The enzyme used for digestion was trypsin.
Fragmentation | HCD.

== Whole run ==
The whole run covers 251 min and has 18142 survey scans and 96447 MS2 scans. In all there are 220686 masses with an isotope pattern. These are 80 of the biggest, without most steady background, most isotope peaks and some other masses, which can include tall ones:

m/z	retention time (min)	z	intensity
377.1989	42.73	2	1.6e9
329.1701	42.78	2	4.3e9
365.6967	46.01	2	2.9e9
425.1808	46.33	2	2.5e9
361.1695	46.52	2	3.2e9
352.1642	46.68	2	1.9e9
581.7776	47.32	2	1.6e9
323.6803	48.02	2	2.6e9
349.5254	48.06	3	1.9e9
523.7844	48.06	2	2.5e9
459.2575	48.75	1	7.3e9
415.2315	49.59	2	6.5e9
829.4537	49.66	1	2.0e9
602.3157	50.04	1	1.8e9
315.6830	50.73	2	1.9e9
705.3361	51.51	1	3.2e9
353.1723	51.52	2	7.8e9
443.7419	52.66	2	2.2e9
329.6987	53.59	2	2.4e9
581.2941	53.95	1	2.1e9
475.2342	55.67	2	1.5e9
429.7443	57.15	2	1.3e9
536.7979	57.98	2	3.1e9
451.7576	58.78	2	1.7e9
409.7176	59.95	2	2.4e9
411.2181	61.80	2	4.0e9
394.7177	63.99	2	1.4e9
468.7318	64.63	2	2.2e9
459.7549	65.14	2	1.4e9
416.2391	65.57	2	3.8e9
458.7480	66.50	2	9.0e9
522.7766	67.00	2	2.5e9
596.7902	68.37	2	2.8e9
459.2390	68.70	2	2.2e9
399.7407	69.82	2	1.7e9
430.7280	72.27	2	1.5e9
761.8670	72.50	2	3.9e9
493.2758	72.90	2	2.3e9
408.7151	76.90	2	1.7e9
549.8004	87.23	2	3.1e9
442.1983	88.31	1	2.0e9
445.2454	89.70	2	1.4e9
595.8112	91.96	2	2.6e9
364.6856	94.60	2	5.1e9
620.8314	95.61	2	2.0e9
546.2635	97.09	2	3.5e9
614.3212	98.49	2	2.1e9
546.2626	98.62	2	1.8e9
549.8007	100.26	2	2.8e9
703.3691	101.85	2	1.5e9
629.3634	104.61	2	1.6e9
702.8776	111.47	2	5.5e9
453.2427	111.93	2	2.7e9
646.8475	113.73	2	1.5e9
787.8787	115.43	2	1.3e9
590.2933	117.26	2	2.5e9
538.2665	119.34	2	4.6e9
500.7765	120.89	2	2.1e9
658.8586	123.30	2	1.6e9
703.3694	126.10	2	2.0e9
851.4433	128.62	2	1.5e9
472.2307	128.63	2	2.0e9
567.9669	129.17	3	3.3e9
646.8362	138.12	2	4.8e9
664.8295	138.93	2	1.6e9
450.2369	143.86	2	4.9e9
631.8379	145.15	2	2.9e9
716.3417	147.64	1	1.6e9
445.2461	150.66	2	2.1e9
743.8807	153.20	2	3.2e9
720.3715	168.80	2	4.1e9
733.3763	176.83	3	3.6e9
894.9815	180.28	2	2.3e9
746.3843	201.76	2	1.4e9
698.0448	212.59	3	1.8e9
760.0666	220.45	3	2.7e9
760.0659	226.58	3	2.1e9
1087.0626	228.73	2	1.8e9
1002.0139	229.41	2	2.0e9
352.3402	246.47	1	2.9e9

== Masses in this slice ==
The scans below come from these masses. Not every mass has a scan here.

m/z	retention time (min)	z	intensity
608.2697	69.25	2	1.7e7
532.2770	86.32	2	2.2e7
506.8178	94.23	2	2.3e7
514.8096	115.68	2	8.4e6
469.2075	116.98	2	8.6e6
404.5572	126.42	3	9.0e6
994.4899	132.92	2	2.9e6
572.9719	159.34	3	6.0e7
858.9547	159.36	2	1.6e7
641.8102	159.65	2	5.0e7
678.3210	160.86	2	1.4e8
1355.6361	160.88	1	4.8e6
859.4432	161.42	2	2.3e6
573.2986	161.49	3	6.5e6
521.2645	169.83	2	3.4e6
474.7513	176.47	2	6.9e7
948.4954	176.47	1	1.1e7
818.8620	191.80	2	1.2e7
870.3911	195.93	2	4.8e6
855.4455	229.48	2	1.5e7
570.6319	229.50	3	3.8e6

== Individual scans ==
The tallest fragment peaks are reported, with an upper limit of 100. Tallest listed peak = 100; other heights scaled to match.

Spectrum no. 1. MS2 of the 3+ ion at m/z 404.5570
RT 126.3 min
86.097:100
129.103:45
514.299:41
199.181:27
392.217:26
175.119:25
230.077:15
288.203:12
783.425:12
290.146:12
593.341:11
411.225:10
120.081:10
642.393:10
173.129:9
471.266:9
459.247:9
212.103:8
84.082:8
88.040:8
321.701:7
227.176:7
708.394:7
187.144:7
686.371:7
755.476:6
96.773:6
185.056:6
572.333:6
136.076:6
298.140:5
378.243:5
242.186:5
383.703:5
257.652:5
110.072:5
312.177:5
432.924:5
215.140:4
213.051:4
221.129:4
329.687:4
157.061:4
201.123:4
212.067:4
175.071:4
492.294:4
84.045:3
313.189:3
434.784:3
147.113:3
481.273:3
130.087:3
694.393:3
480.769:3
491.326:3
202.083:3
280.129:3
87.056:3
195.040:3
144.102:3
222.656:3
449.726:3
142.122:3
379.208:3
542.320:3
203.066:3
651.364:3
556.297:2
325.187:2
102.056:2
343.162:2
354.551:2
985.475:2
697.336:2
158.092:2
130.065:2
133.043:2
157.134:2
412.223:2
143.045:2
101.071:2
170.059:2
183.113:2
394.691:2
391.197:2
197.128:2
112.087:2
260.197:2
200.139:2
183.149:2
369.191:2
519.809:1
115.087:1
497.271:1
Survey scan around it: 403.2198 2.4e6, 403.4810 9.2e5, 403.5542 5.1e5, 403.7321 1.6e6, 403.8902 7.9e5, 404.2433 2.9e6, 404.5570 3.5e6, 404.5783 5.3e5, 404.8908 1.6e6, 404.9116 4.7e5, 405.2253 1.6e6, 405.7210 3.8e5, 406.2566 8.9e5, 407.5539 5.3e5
Fragment assignments:
175.119 → y1
312.177 → y2
459.247 → y3
572.333 → y4
686.371 → y5
783.425 → y6
392.217 → y6++
449.726 → y7++
985.475 → y8
227.176 → b2
158.092 → y1-NH3
383.703 → y6-NH3++
411.225 → b4-H2O
199.181 → a2
325.187 → int. PNL
86.097 → immonium L/I
87.056 → immonium N
88.040 → immonium D
110.072 → immonium H
112.087 → immonium R-NH3
120.081 → immonium F
Suggested sequence: IISDPNLFHR (confidence 99%)

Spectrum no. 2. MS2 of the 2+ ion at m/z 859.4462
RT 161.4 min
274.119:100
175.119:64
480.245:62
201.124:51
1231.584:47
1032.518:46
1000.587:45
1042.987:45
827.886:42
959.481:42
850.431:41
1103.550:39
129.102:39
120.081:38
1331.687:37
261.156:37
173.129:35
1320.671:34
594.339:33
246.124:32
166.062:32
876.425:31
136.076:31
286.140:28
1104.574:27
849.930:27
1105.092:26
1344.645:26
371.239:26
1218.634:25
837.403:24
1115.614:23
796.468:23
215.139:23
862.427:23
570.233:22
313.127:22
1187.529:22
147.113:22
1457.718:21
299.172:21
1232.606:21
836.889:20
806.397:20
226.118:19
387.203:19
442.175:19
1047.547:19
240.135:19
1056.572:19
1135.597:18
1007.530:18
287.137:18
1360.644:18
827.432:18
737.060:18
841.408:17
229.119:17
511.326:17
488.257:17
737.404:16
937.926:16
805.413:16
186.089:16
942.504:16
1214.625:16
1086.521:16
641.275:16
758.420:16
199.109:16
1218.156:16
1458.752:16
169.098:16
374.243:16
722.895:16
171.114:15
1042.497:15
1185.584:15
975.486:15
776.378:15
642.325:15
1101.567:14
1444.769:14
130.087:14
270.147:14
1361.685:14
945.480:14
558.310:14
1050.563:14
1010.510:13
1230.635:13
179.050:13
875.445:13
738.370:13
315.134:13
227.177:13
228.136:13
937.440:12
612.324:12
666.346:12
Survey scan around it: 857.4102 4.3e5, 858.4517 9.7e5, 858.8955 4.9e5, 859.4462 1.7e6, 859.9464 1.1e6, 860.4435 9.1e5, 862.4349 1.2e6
Fragment assignments:
147.113 → y1
261.156 → y2
374.243 → y3
1000.587 → y8
1115.614 → y9
558.310 → y9++
1230.635 → y10
1331.687 → y11
666.346 → y11++
1444.769 → y12
722.895 → y12++
274.119 → b2
387.203 → b3
488.257 → b4
1344.645 → b11
1457.718 → b12
129.102 → y1-H2O
130.087 → y1-NH3
246.124 → a2
850.431 → p-H2O++
Suggested sequence: SWITDN[Deamidated]ERVEILNK (confidence 99%)

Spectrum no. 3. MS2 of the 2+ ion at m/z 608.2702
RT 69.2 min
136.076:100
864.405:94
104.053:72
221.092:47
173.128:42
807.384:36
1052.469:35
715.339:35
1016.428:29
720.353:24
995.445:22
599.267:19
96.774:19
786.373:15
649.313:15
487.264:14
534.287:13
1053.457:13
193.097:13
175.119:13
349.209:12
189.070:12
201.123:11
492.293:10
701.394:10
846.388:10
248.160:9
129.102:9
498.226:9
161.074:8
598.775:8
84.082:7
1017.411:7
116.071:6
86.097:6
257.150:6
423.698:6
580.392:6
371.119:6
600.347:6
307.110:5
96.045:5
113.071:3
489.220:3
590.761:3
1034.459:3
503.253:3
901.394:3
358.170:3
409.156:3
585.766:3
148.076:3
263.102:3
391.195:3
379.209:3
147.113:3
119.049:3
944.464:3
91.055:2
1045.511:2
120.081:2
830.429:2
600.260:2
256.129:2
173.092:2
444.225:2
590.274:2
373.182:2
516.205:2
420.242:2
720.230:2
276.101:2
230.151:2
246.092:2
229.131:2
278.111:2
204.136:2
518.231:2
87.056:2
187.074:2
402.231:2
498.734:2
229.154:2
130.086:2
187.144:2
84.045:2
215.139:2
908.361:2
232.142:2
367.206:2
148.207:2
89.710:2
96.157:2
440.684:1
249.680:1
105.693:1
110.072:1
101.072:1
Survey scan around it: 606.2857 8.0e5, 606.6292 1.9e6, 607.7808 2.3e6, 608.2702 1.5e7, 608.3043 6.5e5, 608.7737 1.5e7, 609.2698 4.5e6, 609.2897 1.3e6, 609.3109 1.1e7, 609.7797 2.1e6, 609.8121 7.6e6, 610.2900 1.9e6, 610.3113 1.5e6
Fragment assignments: nothing assigned
Suggested sequence: unknown

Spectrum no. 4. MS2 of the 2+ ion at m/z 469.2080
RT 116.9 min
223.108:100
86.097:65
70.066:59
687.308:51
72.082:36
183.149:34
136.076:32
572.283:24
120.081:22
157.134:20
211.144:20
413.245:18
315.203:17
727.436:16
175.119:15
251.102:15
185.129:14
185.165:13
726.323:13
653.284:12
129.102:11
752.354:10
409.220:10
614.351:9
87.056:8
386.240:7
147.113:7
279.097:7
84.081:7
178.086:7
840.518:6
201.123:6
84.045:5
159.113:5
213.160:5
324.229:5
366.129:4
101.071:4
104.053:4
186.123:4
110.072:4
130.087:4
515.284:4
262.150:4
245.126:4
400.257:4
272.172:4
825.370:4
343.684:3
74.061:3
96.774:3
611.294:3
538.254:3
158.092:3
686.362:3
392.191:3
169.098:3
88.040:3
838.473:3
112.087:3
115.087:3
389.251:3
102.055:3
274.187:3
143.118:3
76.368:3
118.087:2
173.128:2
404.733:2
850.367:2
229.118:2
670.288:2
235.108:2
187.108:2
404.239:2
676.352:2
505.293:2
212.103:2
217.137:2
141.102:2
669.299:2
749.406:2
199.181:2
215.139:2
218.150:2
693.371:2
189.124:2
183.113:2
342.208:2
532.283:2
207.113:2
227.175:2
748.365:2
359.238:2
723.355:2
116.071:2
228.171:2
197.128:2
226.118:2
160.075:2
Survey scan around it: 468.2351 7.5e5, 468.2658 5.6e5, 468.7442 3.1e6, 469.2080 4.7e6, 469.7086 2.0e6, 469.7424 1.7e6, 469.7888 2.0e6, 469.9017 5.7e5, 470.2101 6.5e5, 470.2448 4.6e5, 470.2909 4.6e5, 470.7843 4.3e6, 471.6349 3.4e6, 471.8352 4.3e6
Fragment assignments:
175.119 → y1
262.150 → y2
409.220 → y3
572.283 → y4
687.308 → y5
850.367 → y6
251.102 → b2
366.129 → b3
158.092 → y1-NH3
245.126 → y2-NH3
392.191 → y3-NH3
669.299 → y5-H2O
670.288 → y5-NH3
223.108 → a2
88.040 → immonium D
112.087 → immonium R-NH3
120.081 → immonium F
136.076 → immonium Y
Suggested sequence: SYDYFSR (confidence 99%)

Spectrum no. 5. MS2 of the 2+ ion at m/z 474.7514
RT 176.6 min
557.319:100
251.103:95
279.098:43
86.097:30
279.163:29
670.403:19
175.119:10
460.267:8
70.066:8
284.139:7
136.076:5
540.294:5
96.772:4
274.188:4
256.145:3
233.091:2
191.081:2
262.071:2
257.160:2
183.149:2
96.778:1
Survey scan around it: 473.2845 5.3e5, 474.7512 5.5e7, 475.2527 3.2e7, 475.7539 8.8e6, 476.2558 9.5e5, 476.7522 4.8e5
Fragment assignments:
175.119 → y1
274.188 → y2
460.267 → y3
557.319 → y4
279.163 → y4++
670.403 → y5
279.098 → b2
257.160 → y2-NH3
540.294 → y4-NH3
251.103 → a2
256.145 → int. PW-CO
284.139 → int. PW
70.066 → immonium P
86.097 → immonium L/I
136.076 → immonium Y
Suggested sequence: DYLPWVR (confidence 99%)

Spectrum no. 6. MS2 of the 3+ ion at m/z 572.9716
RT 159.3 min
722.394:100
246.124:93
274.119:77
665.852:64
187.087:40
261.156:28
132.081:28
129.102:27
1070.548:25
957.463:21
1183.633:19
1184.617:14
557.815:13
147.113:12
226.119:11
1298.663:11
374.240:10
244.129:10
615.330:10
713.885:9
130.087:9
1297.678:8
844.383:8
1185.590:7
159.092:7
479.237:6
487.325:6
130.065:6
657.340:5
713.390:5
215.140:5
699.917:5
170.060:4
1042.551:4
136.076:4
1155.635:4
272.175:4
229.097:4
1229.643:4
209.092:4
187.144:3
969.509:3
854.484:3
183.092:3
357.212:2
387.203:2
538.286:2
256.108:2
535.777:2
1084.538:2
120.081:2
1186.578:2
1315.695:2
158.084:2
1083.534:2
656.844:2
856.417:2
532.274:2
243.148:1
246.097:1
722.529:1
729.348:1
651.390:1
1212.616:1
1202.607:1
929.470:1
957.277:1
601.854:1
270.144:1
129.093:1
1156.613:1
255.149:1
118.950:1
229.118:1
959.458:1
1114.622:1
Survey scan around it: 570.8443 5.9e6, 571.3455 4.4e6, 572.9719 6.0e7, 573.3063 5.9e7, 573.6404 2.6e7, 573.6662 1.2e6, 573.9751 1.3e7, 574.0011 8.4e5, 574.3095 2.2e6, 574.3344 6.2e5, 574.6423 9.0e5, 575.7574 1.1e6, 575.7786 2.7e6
Compared with scan 2, the neutral mass is about 0.98 Da lighter. Shared peaks include that scan's b2, b3, y1, y2 and y3. Moved by the same mass, divided by the ion's charge: that scan's y9 to 1114.622, y9++ to 557.815, y10 to 1229.643, y11++ to 665.852, y12++ to 722.394.
Fragment assignments:
147.113 → y1
261.156 → y2
374.240 → y3
487.325 → y4
1114.622 → y9
557.815 → y9++
1229.643 → y10
615.330 → y10++
665.852 → y11++
722.394 → y12++
274.119 → b2
387.203 → b3
129.102 → y1-H2O
130.087 → y1-NH3
244.129 → y2-NH3
357.212 → y3-NH3
1212.616 → y10-NH3
656.844 → y11-H2O++
657.340 → y11-NH3++
713.390 → y12-H2O++
713.885 → y12-NH3++
256.108 → b2-H2O
246.124 → a2
187.144 → int. IT-CO
215.140 → int. IT
229.118 → int. VE
159.092 → immonium W
Suggested sequence: SWITDNERVEILNK (confidence 99%)

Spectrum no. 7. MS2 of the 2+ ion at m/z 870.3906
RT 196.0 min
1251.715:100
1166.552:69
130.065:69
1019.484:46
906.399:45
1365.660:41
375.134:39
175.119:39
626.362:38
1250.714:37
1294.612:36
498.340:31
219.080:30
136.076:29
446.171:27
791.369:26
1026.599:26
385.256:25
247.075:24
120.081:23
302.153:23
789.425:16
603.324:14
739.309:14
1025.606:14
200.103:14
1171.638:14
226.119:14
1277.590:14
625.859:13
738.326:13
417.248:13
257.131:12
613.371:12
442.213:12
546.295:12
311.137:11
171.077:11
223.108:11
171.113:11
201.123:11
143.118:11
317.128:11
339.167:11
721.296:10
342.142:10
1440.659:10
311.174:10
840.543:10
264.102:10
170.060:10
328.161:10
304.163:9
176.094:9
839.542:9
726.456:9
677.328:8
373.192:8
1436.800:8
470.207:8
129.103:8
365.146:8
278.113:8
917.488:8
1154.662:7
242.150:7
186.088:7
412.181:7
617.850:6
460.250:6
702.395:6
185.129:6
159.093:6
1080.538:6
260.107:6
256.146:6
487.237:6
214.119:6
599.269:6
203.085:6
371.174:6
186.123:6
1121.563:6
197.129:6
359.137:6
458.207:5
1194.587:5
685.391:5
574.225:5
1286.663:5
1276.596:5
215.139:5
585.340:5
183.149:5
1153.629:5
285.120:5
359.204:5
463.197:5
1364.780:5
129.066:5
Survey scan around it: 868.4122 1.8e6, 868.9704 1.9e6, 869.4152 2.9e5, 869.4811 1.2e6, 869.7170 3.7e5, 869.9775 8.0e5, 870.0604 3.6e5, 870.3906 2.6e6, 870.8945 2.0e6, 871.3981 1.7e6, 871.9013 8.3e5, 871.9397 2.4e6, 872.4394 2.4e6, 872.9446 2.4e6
Fragment assignments:
175.119 → y1
304.163 → y2
417.248 → y3
546.295 → y4
677.328 → y5
791.369 → y6
906.399 → y7
1019.484 → y8
1166.552 → y9
1294.612 → y10
1365.660 → y11
247.075 → b2
375.134 → b3
446.171 → b4
574.225 → b5
721.296 → b6
1276.596 → y10-H2O
1277.590 → y10-NH3
219.080 → a2
328.161 → int. QAQ
120.081 → immonium F
Suggested sequence: DMQAQFLDNMELER (confidence 99%)

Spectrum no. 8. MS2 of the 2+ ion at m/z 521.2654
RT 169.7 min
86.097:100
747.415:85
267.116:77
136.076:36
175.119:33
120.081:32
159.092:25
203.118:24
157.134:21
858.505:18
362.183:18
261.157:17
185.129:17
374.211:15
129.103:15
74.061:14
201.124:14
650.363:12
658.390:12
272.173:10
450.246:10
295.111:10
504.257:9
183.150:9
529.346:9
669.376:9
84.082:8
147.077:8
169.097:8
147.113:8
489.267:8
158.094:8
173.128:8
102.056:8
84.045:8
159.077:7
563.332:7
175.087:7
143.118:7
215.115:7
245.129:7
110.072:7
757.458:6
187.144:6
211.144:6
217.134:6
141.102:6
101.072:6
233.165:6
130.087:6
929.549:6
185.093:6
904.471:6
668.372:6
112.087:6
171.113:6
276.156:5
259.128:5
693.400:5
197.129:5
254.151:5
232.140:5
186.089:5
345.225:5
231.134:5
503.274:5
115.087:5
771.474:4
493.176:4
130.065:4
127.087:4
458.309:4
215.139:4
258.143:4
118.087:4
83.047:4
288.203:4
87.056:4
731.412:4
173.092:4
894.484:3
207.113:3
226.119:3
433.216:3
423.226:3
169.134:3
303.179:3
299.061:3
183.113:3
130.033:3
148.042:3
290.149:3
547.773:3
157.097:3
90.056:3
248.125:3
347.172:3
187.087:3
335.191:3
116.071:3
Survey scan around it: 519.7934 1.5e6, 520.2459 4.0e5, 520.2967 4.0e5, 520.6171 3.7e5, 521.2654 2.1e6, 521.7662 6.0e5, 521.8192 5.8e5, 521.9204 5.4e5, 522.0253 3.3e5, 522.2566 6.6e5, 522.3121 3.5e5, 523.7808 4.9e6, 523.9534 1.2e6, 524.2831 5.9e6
Fragment assignments:
175.119 → y1
232.140 → y2
303.179 → y3
450.246 → y4
563.332 → y5
650.363 → y6
747.415 → y7
374.211 → y7++
894.484 → y8
295.111 → b2
158.094 → y1-NH3
215.115 → y2-NH3
433.216 → y4-NH3
267.116 → a2
489.267 → p-CH4SO++
86.097 → immonium L/I
112.087 → immonium R-NH3
120.081 → immonium F
Suggested sequence: M[Oxidation]FPSLFAGR (confidence 99%)

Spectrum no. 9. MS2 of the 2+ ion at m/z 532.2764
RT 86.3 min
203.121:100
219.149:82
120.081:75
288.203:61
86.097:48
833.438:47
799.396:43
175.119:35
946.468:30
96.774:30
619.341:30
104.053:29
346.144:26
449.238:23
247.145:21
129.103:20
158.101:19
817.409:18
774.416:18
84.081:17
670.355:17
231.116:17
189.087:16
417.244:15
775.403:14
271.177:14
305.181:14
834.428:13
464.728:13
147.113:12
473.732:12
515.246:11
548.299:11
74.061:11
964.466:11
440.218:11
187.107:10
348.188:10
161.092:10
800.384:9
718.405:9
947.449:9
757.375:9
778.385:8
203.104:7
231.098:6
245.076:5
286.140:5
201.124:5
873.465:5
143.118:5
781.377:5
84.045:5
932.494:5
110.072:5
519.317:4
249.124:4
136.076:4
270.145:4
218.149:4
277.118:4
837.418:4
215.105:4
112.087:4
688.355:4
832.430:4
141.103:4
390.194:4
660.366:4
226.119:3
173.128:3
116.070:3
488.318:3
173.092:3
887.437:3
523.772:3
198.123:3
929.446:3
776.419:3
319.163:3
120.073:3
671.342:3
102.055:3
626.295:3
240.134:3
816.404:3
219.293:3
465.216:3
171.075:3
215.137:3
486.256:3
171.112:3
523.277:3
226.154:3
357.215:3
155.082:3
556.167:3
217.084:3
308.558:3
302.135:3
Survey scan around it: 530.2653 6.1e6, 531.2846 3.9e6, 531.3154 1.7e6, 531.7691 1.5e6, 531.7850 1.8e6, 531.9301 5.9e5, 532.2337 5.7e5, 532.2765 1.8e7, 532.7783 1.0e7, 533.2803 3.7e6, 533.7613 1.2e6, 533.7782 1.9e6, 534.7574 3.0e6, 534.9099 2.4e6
Fragment assignments:
147.113 → y1
348.188 → y3
449.238 → y4
548.299 → y5
619.341 → y6
718.405 → y7
833.438 → y8
932.494 → y9
231.116 → b2
346.144 → b3
129.103 → y1-H2O
816.404 → y8-NH3
203.121 → a2
523.277 → p-H2O++
286.140 → int. DVA
74.061 → immonium T
84.081 → immonium K-NH3
104.053 → immonium M
Suggested sequence: MVDVAVTNSK (confidence 99%)

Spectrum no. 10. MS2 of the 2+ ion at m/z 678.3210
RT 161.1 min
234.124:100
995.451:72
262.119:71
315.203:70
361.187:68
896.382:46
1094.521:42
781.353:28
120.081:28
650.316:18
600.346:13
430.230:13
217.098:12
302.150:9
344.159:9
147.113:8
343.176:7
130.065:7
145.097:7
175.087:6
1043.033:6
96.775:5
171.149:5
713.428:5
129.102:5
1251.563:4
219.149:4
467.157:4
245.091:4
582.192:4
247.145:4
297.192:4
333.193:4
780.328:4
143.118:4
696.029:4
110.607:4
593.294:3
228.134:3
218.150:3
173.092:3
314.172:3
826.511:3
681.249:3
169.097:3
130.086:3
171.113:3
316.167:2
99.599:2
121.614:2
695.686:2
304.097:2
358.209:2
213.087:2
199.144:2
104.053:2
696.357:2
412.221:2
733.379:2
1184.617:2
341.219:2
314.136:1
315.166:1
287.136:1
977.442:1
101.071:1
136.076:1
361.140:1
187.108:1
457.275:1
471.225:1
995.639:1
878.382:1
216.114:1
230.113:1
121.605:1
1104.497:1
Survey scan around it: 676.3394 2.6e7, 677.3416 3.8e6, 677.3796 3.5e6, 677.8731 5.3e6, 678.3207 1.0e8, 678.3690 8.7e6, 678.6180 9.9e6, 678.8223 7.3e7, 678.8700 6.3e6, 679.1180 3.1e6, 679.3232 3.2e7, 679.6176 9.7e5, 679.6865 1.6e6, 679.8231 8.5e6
Fragment assignments:
147.113 → y1
593.294 → y5
650.316 → y6
781.353 → y7
896.382 → y8
995.451 → y9
1094.521 → y10
262.119 → b2
361.187 → b3
129.102 → y1-H2O
130.086 → y1-NH3
314.172 → y3-NH3
977.442 → y9-H2O
245.091 → b2-NH3
343.176 → b3-H2O
344.159 → b3-NH3
234.124 → a2
333.193 → a3
171.149 → int. VV-CO
199.144 → int. VV
213.087 → int. DP
219.149 → int. FV-CO
247.145 → int. FV
304.097 → int. DMG
104.053 → immonium M
120.081 → immonium F
Suggested sequence: NFVVDMGFDPSK (confidence 99%)

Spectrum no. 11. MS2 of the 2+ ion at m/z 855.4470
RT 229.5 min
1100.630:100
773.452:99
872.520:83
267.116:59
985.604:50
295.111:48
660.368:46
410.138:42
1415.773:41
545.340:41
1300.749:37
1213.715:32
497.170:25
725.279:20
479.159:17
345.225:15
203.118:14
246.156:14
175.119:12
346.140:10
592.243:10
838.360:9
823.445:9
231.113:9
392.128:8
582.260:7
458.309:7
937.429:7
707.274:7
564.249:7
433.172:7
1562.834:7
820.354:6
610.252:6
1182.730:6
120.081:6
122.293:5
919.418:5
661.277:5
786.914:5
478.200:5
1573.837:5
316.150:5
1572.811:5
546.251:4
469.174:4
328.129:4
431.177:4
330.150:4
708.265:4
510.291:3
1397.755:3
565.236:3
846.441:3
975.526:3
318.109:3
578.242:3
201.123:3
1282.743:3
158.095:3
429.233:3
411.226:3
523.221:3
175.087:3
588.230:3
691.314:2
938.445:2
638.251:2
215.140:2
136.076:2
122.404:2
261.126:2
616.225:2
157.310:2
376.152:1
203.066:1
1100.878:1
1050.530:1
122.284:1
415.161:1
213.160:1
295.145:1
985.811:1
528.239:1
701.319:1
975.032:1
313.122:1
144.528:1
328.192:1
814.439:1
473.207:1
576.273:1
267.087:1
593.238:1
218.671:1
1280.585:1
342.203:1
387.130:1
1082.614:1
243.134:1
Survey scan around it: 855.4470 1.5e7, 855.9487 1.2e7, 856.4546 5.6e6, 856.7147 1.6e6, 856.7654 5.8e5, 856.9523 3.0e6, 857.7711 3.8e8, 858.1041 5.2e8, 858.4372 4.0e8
Fragment assignments:
175.119 → y1
246.156 → y2
345.225 → y3
458.309 → y4
545.340 → y5
660.368 → y6
773.452 → y7
872.520 → y8
985.604 → y9
1100.630 → y10
1213.715 → y11
1300.749 → y12
1415.773 → y13
295.111 → b2
410.138 → b3
497.170 → b4
610.252 → b5
725.279 → b6
838.360 → b7
937.429 → b8
1082.614 → y10-H2O
1282.743 → y12-H2O
1397.755 → y13-H2O
392.128 → b3-H2O
479.159 → b4-H2O
592.243 → b5-H2O
707.274 → b6-H2O
820.354 → b7-H2O
919.418 → b8-H2O
267.116 → a2
469.174 → a4
582.260 → a5
846.441 → p-H2O++
201.123 → int. SL
203.066 → int. DS
213.160 → int. LV
316.150 → int. DSL
342.203 → int. LDL
429.233 → int. SLDL
431.177 → int. DSLD
136.076 → immonium Y
Suggested sequence: MYDSLDLVIDSIVAR (confidence 99%)

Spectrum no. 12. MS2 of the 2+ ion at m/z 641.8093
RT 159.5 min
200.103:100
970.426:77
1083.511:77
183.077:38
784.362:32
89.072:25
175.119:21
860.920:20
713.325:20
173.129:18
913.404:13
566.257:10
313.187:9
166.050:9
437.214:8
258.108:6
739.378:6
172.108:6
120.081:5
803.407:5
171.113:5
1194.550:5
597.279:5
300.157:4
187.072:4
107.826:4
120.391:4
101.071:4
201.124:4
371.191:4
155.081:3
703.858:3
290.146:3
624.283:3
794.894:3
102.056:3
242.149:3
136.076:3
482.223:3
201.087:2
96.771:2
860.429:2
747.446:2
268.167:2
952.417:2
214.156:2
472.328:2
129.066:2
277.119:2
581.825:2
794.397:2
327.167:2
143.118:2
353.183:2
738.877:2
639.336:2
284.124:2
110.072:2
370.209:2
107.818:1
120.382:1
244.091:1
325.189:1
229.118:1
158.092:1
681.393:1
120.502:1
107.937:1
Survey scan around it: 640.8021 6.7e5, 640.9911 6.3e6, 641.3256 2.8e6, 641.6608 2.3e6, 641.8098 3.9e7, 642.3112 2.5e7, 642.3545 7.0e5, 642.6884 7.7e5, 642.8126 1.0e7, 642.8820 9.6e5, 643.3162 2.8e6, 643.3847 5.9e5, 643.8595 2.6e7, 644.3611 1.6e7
Fragment assignments:
175.119 → y1
290.146 → y2
437.214 → y3
566.257 → y4
713.325 → y5
784.362 → y6
913.404 → y7
970.426 → y8
1083.511 → y9
200.103 → b2
313.187 → b3
370.209 → b4
158.092 → y1-NH3
952.417 → y8-H2O
1194.550 → y10-NH3
597.279 → y10-H2O++
183.077 → b2-NH3
353.183 → b4-NH3
482.223 → b5-NH3
172.108 → a2
143.118 → int. LG-CO
171.113 → int. LG
187.072 → int. GE
201.087 → int. EA
214.156 → int. QL-CO
242.149 → int. QL
258.108 → int. GEA
277.119 → int. FE
300.157 → int. LGE
371.191 → int. LGEA
101.071 → immonium Q
102.056 → immonium E
120.081 → immonium F
Suggested sequence: AQLGEAFEFDR (confidence 99%)

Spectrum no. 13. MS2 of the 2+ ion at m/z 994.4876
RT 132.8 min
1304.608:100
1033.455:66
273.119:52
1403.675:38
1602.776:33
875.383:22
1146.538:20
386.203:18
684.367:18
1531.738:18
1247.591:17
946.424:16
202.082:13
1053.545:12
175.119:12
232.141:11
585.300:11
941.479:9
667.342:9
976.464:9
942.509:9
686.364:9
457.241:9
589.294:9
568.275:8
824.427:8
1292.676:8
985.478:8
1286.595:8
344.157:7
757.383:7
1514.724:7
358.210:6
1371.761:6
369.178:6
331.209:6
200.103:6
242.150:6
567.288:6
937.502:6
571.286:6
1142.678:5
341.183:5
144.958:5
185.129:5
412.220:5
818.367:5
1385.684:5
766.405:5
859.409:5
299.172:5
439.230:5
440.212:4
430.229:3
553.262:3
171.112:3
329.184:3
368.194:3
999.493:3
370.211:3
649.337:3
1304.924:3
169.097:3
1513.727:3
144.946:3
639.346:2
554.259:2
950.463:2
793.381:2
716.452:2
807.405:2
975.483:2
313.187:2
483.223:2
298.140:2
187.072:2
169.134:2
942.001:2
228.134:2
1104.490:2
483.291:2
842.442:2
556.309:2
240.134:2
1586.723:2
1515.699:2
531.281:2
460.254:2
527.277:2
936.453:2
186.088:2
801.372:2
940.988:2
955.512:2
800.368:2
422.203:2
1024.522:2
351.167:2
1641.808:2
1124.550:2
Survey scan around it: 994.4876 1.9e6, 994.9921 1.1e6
Fragment assignments:
175.119 → y1
232.141 → y2
331.209 → y3
460.254 → y4
589.294 → y5
818.367 → y7
875.383 → y8
946.424 → y9
1033.455 → y10
1146.538 → y11
1247.591 → y12
1304.608 → y13
1403.675 → y14
1531.738 → y15
1602.776 → y16
202.082 → b2
273.119 → b3
386.203 → b4
457.241 → b5
585.300 → b6
684.367 → b7
842.442 → b9
955.512 → b10
571.286 → y5-H2O
1286.595 → y13-H2O
1513.727 → y15-H2O
793.381 → y16-NH3++
368.194 → b4-H2O
369.178 → b4-NH3
439.230 → b5-H2O
440.212 → b5-NH3
567.288 → b6-H2O
568.275 → b6-NH3
667.342 → b7-NH3
824.427 → b9-H2O
937.502 → b10-H2O
358.210 → a4
985.478 → p-H2O++
185.129 → int. AI
186.088 → int. NA
200.103 → int. AQ
228.134 → int. QV
299.172 → int. NAI
313.187 → int. IAQ
329.184 → int. ISAG
370.211 → int. NAIA
Suggested sequence: SNAIAQVGTISAGNDEEVGR (confidence 99%)

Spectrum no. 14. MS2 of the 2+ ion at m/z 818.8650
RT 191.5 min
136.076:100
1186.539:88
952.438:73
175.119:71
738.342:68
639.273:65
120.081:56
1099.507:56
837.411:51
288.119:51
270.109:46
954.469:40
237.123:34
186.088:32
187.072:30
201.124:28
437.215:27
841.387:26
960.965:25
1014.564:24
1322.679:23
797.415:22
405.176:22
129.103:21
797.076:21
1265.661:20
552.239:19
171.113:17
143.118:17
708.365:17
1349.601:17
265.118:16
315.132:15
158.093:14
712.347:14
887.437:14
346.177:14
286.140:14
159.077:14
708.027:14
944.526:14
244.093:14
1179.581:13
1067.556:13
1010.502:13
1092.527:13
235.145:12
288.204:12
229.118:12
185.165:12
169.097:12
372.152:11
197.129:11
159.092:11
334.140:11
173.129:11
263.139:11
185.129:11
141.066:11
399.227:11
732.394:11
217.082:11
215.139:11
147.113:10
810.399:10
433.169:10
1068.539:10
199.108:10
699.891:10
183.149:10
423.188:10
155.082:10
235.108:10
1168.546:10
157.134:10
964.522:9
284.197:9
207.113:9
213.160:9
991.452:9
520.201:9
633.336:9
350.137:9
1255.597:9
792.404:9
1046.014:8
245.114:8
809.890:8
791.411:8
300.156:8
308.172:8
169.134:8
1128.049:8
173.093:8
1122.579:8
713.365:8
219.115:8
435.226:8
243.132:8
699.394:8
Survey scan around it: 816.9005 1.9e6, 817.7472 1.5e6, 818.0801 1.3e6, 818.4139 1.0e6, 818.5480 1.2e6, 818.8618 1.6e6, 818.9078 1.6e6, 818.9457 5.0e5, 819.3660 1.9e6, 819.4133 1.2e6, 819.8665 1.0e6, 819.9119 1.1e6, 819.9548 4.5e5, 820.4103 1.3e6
Fragment assignments: nothing assigned
Suggested sequence: not identified

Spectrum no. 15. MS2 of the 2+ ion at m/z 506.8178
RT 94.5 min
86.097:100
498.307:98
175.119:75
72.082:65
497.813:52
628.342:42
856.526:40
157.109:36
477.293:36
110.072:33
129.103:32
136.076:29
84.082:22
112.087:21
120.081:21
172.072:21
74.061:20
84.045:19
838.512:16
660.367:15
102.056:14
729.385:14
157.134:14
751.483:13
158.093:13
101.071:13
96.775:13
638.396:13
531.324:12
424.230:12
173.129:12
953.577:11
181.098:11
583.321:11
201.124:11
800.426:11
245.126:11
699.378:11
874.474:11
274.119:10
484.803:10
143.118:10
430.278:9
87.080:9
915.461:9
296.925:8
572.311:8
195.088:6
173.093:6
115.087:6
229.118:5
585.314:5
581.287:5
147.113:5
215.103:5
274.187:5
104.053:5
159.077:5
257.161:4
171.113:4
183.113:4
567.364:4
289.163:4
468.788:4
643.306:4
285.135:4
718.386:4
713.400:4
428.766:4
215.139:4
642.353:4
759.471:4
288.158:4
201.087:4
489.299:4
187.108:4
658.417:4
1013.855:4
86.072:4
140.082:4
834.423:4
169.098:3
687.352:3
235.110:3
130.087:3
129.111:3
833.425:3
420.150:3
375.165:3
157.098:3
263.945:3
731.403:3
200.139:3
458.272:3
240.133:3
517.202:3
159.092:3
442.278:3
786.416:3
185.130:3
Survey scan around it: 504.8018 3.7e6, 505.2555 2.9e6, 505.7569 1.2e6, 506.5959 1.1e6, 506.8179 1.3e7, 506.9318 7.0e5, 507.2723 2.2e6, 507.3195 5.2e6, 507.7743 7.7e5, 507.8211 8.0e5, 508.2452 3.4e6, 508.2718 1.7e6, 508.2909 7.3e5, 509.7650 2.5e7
Fragment assignments:
175.119 → y1
658.417 → y6
759.471 → y7
856.526 → y8
428.766 → y8++
567.364 → b5
638.396 → b6
751.483 → b7
838.512 → b8
157.109 → y1-H2O
158.093 → y1-NH3
245.126 → y2-NH3
129.111 → a1
497.813 → p-H2O++
498.307 → p-NH3++
72.082 → immonium V
74.061 → immonium T
86.097 → immonium L/I
112.087 → immonium R-NH3
Suggested sequence: RPTVLALSR (confidence 99%)

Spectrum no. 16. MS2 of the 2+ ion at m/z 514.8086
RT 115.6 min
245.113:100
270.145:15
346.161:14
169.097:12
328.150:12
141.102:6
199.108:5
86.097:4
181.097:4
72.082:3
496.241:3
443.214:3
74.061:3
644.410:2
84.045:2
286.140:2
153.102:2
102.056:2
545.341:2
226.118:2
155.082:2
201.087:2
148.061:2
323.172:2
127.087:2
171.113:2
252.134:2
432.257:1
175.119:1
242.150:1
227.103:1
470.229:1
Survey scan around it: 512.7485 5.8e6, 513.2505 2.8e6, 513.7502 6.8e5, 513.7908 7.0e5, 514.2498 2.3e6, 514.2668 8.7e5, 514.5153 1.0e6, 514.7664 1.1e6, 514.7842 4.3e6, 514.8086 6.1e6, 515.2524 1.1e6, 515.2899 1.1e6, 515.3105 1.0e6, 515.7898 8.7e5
Fragment assignments:
175.119 → y1
432.257 → y4
545.341 → y5
644.410 → y6
286.140 → b3
72.082 → immonium V
74.061 → immonium T
84.045 → immonium E-H2O
86.097 → immonium L/I
102.056 → immonium E
Suggested sequence: VGEVVLGTVR (confidence 85%)

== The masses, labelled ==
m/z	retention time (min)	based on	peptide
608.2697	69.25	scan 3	not assigned
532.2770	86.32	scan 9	MVDVAVTNSK
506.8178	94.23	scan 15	RPTVLALSR
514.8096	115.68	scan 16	VGEVVLGTVR
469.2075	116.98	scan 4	SYDYFSR
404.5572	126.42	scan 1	IISDPNLFHR
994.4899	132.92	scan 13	SNAIAQVGTISAGNDEEVGR
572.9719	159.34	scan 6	SWITDNERVEILNK
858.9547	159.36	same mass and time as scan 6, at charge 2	SWITDNERVEILNK
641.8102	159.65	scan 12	AQLGEAFEFDR
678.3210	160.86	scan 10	NFVVDMGFDPSK
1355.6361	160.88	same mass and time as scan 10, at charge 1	NFVVDMGFDPSK
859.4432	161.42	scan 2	SWITDN[Deamidated]ERVEILNK
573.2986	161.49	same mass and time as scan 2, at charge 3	SWITDN[Deamidated]ERVEILNK
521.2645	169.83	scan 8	M[Oxidation]FPSLFAGR
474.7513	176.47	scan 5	DYLPWVR
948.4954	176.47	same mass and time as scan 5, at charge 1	DYLPWVR
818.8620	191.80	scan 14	not assigned
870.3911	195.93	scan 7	DMQAQFLDNMELER
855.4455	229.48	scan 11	MYDSLDLVIDSIVAR
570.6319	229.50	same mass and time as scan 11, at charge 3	MYDSLDLVIDSIVAR